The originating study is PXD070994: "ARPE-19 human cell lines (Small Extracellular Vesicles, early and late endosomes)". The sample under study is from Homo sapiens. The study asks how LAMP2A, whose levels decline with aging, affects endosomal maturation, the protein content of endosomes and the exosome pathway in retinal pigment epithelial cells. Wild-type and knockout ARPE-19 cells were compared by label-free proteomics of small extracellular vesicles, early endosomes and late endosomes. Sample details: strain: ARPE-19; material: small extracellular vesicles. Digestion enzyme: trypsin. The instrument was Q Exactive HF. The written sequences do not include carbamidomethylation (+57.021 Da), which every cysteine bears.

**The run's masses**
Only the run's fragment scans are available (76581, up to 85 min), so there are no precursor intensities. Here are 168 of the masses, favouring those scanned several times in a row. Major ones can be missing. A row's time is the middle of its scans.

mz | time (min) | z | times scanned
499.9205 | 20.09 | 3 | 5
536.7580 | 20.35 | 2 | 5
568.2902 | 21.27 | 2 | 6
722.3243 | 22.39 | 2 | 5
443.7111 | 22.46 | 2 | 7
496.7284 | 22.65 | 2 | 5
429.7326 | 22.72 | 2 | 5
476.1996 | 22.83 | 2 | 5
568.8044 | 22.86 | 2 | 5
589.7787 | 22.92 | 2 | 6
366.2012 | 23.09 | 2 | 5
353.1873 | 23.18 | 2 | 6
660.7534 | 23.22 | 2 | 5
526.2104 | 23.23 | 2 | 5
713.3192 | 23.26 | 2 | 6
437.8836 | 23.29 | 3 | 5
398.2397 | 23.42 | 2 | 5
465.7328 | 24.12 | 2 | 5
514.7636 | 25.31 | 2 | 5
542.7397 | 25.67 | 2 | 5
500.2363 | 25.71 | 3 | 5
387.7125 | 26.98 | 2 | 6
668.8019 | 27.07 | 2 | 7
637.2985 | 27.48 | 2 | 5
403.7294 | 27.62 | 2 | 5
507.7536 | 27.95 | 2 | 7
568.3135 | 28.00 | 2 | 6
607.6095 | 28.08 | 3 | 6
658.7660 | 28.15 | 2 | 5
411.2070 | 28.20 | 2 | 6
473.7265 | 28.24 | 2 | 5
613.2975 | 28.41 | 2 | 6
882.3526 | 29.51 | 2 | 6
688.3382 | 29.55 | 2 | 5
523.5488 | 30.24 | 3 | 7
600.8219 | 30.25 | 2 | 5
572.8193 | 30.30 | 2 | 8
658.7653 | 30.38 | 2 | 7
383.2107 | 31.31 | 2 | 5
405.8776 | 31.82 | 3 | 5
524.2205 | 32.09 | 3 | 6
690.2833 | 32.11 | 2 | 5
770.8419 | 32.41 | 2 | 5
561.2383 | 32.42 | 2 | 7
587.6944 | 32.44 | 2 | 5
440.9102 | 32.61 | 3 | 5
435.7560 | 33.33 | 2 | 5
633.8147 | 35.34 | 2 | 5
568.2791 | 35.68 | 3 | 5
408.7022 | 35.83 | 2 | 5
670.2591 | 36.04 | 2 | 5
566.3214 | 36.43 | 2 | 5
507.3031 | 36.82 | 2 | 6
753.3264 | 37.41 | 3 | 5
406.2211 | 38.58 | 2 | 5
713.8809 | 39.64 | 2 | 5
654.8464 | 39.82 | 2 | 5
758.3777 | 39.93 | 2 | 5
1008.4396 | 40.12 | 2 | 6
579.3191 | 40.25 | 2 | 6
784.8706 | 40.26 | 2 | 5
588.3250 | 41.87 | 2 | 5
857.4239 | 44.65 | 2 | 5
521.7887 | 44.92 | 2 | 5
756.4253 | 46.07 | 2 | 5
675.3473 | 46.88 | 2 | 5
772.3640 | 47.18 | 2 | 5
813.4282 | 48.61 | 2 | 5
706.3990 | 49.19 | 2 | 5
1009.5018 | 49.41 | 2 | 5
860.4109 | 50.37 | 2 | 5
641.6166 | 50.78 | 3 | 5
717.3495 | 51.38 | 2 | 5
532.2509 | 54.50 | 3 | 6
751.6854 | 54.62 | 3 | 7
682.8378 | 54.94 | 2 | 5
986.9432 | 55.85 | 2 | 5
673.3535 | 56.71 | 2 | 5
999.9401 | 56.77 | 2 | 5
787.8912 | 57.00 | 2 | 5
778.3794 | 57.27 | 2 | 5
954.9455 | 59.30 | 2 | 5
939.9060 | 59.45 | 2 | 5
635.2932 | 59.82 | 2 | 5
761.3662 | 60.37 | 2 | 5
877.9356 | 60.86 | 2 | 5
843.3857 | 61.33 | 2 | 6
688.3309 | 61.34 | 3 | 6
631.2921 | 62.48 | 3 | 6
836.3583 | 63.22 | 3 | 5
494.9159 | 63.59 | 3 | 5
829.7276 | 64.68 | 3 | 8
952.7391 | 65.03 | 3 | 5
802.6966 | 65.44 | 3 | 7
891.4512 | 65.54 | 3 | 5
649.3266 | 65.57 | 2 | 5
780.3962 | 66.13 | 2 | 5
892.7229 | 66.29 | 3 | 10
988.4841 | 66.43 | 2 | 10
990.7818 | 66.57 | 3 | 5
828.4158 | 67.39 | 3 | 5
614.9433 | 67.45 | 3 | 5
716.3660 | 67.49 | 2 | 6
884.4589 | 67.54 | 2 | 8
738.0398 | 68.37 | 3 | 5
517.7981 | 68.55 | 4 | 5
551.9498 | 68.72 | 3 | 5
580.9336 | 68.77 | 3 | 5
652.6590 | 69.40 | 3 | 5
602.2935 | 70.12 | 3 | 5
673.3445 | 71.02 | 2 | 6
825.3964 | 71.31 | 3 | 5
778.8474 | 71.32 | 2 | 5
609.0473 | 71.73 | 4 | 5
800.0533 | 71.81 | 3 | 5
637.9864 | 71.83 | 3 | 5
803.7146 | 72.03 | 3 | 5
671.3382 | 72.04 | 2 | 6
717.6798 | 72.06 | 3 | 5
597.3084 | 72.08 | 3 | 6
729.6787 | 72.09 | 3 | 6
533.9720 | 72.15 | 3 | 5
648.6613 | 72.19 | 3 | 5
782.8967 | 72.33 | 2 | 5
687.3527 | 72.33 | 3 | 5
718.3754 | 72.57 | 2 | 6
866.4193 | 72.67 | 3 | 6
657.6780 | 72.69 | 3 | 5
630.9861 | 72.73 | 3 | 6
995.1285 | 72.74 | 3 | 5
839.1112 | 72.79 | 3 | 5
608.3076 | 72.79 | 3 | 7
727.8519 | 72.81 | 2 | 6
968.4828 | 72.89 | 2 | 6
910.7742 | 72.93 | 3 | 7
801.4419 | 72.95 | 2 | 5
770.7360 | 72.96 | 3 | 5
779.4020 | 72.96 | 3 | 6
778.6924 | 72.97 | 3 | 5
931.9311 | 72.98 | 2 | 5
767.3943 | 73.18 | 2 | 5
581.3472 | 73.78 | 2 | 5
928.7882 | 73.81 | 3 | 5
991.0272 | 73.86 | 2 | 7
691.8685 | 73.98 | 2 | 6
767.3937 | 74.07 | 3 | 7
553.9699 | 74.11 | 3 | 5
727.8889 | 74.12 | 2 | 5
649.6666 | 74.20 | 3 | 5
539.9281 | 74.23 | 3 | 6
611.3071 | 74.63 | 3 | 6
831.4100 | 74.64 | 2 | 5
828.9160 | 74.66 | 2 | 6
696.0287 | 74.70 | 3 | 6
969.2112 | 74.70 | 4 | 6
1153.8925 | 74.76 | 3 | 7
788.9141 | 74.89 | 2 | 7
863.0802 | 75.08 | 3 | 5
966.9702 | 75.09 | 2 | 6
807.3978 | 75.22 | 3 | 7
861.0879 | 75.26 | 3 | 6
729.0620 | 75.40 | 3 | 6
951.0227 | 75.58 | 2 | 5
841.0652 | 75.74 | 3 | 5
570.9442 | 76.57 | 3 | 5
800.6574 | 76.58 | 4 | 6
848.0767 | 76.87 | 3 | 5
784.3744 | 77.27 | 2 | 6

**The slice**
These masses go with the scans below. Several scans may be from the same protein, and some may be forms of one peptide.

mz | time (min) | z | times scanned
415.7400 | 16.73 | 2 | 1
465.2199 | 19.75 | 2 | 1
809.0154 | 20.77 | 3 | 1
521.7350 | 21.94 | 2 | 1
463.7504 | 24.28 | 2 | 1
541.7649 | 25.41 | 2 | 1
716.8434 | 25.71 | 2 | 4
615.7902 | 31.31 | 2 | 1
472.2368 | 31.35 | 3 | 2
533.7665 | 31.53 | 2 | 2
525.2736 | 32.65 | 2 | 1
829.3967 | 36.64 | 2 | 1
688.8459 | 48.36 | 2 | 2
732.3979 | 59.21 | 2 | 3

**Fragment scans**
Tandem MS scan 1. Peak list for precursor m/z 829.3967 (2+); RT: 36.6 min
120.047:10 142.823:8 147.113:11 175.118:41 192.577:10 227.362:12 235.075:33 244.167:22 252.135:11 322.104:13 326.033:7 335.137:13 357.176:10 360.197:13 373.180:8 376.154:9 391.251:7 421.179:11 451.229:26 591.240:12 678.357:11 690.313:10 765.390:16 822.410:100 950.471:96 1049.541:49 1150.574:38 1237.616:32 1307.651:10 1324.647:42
Annotated peaks:
175.118	y1
235.075	internal SM(+15.99)
322.104	internal SM(+15.99)S
357.176	b4-CH4SO
421.179	b4
451.229	y3
591.240	b6-H2O
678.357	y5
690.313	b7-H2O
765.390	y6
822.410	y7
950.471	y8
1049.541	y9
1150.574	y10
1237.616	y11
1324.647	y12
Possible identities:
  VSM(+15.99)SSTVQGSNIFER: 0.99
Protein: Syndecan-4 (SDC4, P31431)

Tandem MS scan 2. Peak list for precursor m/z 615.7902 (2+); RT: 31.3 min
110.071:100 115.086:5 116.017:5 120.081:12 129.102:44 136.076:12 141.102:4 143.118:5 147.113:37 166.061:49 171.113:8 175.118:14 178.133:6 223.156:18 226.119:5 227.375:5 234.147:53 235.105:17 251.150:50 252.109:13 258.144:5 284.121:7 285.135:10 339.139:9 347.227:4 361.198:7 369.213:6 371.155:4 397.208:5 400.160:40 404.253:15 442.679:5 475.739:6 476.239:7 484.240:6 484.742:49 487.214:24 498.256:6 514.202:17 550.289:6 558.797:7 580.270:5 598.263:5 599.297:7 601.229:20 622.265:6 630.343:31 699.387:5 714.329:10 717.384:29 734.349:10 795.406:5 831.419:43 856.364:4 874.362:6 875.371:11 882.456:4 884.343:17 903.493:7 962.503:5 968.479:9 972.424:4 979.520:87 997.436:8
Annotated peaks:
110.071	immonium H
120.081	immonium F
129.102	y1-H2O
143.118	internal GI-CO
147.113	y1
171.113	internal GI
234.147	y2
235.105	a2
252.109	internal HN
258.144	y5-H2O²⁺
284.121	internal PEG
285.135	internal FH
339.139	internal HNS
347.227	y3
371.155	internal SPEG
397.208	internal PEGI
400.160	b3
404.253	y4
442.679	b8²⁺
475.739	y9-H2O²⁺
476.239	y9-H2O²⁺ M+1
484.240	internal PEGIS
484.742	y9²⁺
514.202	b4
601.229	b5
630.343	y6
717.384	y7
831.419	y8
884.343	b8
968.479	y9
997.436	b9
Possible identities:
  DFHNSPEGISK: 0.99
Protein: Collagen alpha-1(XI) chain (COL11A1, P12107)

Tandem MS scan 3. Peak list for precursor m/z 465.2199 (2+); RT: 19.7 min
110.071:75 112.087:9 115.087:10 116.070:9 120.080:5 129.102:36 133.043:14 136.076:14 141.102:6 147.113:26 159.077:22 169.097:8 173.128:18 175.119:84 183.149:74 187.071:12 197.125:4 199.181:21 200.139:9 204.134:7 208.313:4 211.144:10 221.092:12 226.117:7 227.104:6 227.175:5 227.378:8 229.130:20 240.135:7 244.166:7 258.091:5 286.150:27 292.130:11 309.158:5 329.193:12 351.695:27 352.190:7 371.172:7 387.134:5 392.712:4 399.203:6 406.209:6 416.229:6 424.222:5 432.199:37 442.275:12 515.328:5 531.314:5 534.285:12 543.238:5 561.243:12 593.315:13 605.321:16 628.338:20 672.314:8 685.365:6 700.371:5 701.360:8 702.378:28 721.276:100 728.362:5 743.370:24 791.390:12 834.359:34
Annotated peaks:
112.087	immonium R-NH3
159.077	a2
175.119	y1
187.071	b2
329.193	y3
442.275	y4
628.338	y6
743.370	y7
Possible identities:
  GEDGEIGPR: 0.98
Protein: Collagen alpha-1(XI) chain (COL11A1, P12107)

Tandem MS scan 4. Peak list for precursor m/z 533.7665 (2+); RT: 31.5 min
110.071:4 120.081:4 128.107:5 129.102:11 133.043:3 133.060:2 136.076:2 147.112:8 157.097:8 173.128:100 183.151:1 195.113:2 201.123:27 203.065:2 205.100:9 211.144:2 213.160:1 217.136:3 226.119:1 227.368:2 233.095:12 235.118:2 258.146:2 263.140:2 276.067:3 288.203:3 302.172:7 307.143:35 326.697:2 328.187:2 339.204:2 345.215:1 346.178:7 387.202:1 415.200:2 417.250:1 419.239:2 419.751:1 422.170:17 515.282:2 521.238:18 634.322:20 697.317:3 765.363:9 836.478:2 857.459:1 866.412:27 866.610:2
Annotated peaks:
129.102	y1-H2O
133.043	immonium C(cam)
147.112	y1
173.128	a2
201.123	b2
205.100	internal TM-CO
213.160	internal IV
233.095	internal TM
276.067	internal DC
302.172	b3
307.143	y2
328.187	internal IVD
346.178	internal TMI
415.200	b4-H2O
422.170	y3
521.238	y4
634.322	y5
765.363	y6
866.412	y7
Possible identities:
  TVTMIVDCK: 0.99
Protein: Collagen alpha-1(XI) chain (COL11A1, P12107)

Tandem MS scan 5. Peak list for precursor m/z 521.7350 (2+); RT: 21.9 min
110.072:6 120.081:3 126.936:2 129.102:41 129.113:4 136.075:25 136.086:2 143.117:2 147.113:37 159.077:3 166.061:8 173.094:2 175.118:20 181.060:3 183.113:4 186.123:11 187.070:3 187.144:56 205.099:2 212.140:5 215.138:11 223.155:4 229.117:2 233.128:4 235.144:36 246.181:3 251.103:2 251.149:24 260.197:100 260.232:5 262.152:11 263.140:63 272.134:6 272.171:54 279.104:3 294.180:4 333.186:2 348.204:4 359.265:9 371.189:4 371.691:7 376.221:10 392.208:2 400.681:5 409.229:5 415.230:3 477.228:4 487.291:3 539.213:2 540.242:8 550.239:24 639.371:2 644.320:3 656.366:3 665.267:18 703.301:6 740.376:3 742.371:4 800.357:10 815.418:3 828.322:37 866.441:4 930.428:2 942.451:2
Annotated peaks:
129.113	immonium R
136.075	immonium Y
175.118	y1
187.144	a2
215.138	b2
262.152	y2
333.186	y3
550.239	y5
665.267	y6
828.322	y7
Possible identities:
  TLYDGCASR: 0.99
Protein: Collagen alpha-1(XI) chain (COL11A1, P12107)

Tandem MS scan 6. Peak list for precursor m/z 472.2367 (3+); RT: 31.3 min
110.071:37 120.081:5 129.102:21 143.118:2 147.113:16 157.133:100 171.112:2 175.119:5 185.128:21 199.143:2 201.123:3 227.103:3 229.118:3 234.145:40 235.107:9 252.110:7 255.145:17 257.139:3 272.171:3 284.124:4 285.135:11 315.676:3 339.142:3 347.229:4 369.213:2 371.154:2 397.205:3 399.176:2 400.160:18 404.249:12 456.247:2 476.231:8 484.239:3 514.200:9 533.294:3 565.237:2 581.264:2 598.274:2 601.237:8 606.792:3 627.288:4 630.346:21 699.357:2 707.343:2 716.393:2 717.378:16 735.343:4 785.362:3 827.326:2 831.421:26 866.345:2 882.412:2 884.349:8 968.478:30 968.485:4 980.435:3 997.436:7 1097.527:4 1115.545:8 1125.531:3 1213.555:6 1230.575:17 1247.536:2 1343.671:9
Compared with scan 2, this peptide measures about 184.12 Da heavier. Shared peaks include that scan's y1, y2, y3, y4, y6, y7, y8 and y9. Moved by the same mass: scan 2's b5 to 785.362 (b7 here).
Annotated peaks:
110.071	immonium H
120.081	immonium F
129.102	y1-H2O
143.118	internal GI-CO
147.113	y1
157.133	a2
171.112	internal GI
185.128	b2
201.123	internal IS
227.103	internal PE
229.118	internal LD
234.145	y2
252.110	internal HN
257.139	internal FH-CO
284.124	internal PEG
285.135	internal FH
315.676	y6²⁺
339.142	internal HNS
347.229	y3
371.154	internal SPEG
397.205	internal PEGI
399.176	internal FHN
400.160	internal DFH
404.249	y4
476.231	y9-NH3²⁺
484.239	internal PEGIS
533.294	y5
606.792	y11-H2O²⁺
630.346	y6
717.378	y7
785.362	b7
831.421	y8
882.412	b8
968.478	y9
1097.527	y10-H2O
1115.545	y10
1213.555	y11-NH3
1230.575	y11
1343.671	y12
Possible identities:
  ALDFHNSPEGISK: 0.99
Protein: Collagen alpha-1(XI) chain (COL11A1, P12107)

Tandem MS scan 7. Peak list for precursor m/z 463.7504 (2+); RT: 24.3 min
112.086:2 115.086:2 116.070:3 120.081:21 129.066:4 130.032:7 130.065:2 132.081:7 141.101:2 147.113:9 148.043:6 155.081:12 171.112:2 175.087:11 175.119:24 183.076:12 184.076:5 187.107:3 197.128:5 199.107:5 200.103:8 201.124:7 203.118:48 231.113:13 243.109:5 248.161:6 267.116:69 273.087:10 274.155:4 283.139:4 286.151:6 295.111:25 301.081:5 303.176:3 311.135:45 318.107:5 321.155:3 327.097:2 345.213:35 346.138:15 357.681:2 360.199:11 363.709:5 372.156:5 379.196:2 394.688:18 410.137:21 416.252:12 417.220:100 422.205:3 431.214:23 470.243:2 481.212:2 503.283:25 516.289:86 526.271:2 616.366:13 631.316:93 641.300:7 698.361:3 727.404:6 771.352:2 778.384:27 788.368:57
Annotated peaks:
147.113	y1
155.081	a2
183.076	b2
248.161	y2
283.139	a3
311.135	b3
345.213	y3
363.709	y7-H2O²⁺
416.252	y4
503.283	y5
616.366	y6
727.404	y7-NH3
Possible identities:
  (-17.03)-QAQLSAPTK: 0.99
Protein: Collagen alpha-1(XI) chain (COL11A1, P12107)
Probable co-eluting peptide: M(+15.99)FDVGGQR (2+, m/z 463.21): y1 175.119, b2 295.111, y2 303.176, y3 360.199, b3 410.137, y4 417.220, y5 516.289, y6 631.316, y7 778.384

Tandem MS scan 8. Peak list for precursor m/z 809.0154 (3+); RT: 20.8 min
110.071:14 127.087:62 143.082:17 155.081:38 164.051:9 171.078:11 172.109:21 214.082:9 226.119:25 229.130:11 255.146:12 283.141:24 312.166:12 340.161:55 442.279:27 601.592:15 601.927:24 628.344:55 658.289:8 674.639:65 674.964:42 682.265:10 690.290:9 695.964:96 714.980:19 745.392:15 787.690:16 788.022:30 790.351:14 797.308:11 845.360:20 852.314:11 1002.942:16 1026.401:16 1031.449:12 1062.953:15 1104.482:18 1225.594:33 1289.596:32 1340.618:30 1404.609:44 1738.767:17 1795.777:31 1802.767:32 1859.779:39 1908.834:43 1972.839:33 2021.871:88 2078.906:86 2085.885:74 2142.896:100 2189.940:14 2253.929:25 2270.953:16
Annotated peaks:
127.087	a2
143.082	internal GP(+15.99)-CO
155.081	b2
171.078	internal GP(+15.99)
226.119	internal PQ
255.146	a3
283.141	b3
312.166	y3-NH3
340.161	b4
442.279	y4
628.344	y6
845.360	y16²⁺
1062.953	y21-H2O²⁺
1225.594	y12-CH4SO
1289.596	y12
1340.618	y13-CH4SO
1404.609	y13
1738.767	y17-CH4SO
1795.777	y18-CH4SO
1802.767	y17
1859.779	y18
1908.834	y19-CH4SO
1972.839	y19
2021.871	y20-CH4SO
2078.906	y21-CH4SO
2085.885	y20
2142.896	y21
2253.929	y22-NH3
2270.953	y22
Possible identities:
  GPQGP(+15.99)P(+15.99)GP(+15.99)P(+15.99)GDDGM(+15.99)RGEDGEIGPR: 0.40
  other: 0.60
Protein: Collagen alpha-1(XI) chain (COL11A1, P12107), if the peptide is right

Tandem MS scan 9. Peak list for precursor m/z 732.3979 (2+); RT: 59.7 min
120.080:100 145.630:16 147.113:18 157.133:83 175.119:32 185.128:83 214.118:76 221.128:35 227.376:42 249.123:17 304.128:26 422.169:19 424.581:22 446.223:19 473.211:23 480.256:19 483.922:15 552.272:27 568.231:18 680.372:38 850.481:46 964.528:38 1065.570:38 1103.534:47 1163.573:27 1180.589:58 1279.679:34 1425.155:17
Annotated peaks:
120.080	immonium F
157.133	a2
175.119	y1
185.128	b2
480.256	y4
680.372	y6
850.481	y8
964.528	y9
1065.570	y10
1163.573	y11-NH3
1180.589	y11
Possible identities:
  AIVDTNGITVFGTR: 0.99
Protein: Collagen alpha-1(XI) chain (COL11A1, P12107)

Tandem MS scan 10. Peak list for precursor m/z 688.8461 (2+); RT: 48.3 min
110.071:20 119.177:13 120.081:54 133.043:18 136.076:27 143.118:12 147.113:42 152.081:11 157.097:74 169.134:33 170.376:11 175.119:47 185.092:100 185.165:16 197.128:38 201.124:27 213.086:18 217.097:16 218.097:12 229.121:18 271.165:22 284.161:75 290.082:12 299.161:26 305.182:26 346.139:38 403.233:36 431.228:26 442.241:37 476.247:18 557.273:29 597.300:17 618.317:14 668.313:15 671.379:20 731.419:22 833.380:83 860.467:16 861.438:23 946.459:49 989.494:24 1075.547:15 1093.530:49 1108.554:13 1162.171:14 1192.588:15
Annotated peaks:
110.071	immonium H
120.081	immonium F
147.113	y1
157.097	a2
169.134	internal PV-CO
185.092	b2
197.128	internal PV
284.161	b3
305.182	y3
403.233	a4
431.228	b4
442.241	y4
557.273	y5
833.380	y7
946.459	y8
1093.530	y9
1192.588	y10
Possible identities:
  SPVFLFEDHTGK: 0.99
Protein: Collagen alpha-1(XI) chain (COL11A1, P12107)

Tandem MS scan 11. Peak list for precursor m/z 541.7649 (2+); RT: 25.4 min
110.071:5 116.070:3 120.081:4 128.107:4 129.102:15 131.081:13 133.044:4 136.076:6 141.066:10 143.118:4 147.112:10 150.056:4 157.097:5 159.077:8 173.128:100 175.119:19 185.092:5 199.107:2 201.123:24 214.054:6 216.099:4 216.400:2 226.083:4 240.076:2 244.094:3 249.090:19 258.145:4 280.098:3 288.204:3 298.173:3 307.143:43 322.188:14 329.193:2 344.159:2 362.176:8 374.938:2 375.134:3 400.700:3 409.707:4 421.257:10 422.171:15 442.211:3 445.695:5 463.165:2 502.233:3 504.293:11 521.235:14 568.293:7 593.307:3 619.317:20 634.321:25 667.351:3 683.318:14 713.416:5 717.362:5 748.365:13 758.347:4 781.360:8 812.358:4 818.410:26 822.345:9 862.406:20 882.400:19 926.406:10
Compared with scan 4, this peptide measures about 16.00 Da heavier. Recurring here: scan 4's b2, y1, y2, y3, y4 and y5. Moved by the same mass: scan 4's y6 to 781.360, y7 to 882.400.
Annotated peaks:
129.102	y1-H2O
133.044	immonium C(cam)
147.112	y1
173.128	a2
201.123	b2
249.090	internal TM(+15.99)
307.143	y2
362.176	internal TM(+15.99)I
375.134	internal VDC
422.171	y3
521.235	y4
634.321	y5
717.362	y6-CH4SO
781.360	y6
818.410	y7-CH4SO
882.400	y7
Possible identities:
  TVTM(+15.99)IVDCK: 0.99
Protein: Collagen alpha-1(XI) chain (COL11A1, P12107)
Probable co-eluting peptide: GTNEDM(+15.99)VFR (2+, m/z 542.74): b2 159.077, y1 175.119, y2 322.188, y3 421.257, y4 568.293, y5 683.318, y6 812.358, y7 926.406

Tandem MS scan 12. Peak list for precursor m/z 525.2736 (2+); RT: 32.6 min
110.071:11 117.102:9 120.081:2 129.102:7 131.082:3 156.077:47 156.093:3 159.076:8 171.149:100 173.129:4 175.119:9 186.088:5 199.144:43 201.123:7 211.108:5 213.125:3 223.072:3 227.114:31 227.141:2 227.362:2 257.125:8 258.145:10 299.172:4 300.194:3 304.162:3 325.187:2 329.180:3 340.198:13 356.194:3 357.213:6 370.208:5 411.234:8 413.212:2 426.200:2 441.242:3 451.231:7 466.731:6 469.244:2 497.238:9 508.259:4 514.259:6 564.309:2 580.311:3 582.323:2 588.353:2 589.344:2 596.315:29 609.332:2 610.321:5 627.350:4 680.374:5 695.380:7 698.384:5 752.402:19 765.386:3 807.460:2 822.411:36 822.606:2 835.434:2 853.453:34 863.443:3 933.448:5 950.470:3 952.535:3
Relative to scan 1, the neutral mass is about 608.25 Da lighter. The peaks in common include that scan's y1, y3, y6, y7 and y8.
Annotated peaks:
120.081	immonium F
175.119	y1
211.108	b2-NH3
304.162	y2
451.231	y3
466.731	y8-H2O²⁺
564.309	y4
765.386	y6
822.411	y7
933.448	y8-NH3
950.470	y8
Possible identities:
  VQGSNIFER: 0.90
Protein: Syndecan-4 (SDC4, P31431)

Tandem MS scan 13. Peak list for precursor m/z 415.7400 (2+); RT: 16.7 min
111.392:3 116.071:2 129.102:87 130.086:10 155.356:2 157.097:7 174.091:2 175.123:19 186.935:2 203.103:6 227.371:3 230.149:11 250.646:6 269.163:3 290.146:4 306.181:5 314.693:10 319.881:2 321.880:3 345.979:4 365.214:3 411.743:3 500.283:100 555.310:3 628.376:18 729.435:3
Annotated peaks:
203.103	b2
230.149	internal TK
250.646	y4²⁺
290.146	y2
306.181	y5-NH3²⁺
314.693	y5²⁺
365.214	y6²⁺
500.283	y4
628.376	y5
729.435	y6
Possible identities:
  TTKPLDR: 0.98
Protein: Collagen alpha-1(XI) chain (COL11A1, P12107) (or a close relative)

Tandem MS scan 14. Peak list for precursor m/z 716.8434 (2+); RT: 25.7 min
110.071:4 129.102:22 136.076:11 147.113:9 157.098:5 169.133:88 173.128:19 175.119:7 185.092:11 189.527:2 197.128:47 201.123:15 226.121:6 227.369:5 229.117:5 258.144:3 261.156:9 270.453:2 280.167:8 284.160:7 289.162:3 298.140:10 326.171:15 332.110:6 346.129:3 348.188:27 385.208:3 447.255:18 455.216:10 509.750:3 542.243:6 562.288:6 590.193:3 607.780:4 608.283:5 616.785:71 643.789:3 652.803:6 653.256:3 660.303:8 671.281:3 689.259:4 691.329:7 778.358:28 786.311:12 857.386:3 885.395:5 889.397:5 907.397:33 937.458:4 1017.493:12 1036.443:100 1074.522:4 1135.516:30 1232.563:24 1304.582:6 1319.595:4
Annotated peaks:
129.102	y1-H2O
147.113	y1
157.098	internal SP-CO
169.133	internal PV-CO
173.128	a2
185.092	internal SP
197.128	internal PV
201.123	b2
229.117	internal VE
261.156	y2
280.167	b3-H2O
284.160	internal SPV
326.171	internal PVE
332.110	internal SED
348.188	y3
447.255	y4
455.216	internal PVEE
542.243	internal PVEES
562.288	y5
607.780	y11-H2O²⁺
608.283	y11-H2O²⁺ M+1
616.785	y11²⁺
660.303	y12²⁺
691.329	y6
778.358	y7
889.397	y8-H2O
907.397	y8
1036.443	y9
1135.516	y10
1232.563	y11
1319.595	y12
Possible identities:
  ISPVEESEDVSNK: 0.99
Protein: Syndecan-4 (SDC4, P31431)

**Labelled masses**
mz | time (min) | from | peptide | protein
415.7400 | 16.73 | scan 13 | TTKPLDR | COL11A1 (or a close relative)
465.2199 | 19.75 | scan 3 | GEDGEIGPR | COL11A1
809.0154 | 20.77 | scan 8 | GPQGP(+15.99)P(+15.99)GP(+15.99)P(+15.99)GDDGM(+15.99)RGEDGEIGPR (only a guess) | COL11A1, if the peptide is right
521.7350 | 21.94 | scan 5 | TLYDGCASR | COL11A1
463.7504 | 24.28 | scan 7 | (-17.03)-QAQLSAPTK | COL11A1
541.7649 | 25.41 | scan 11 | TVTM(+15.99)IVDCK | COL11A1
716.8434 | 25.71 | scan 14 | ISPVEESEDVSNK | SDC4
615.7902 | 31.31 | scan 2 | DFHNSPEGISK | COL11A1
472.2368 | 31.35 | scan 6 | ALDFHNSPEGISK | COL11A1
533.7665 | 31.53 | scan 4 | TVTMIVDCK | COL11A1
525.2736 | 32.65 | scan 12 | VQGSNIFER | SDC4
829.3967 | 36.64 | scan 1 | VSM(+15.99)SSTVQGSNIFER | SDC4
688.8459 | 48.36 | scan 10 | SPVFLFEDHTGK | COL11A1
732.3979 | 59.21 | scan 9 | AIVDTNGITVFGTR | COL11A1

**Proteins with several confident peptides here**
- Scans 1, 12 and 14: 3 peptides of Syndecan-4 (SDC4, P31431). These scans cover residues 116-143 of its 198 residues.
- Scans 2, 3, 4, 5, 6, 7, 9, 10, 11 and 13: 9 peptides of Collagen alpha-1(XI) chain (COL11A1, P12107). These scans cover residues 44-56, 79-87, 134-145, 175-183, 186-192, 196-209, 634-642 and 1752-1760 of its 1806 residues. 1 of the peptides could also come from a close relative. Scan 8 may belong here too.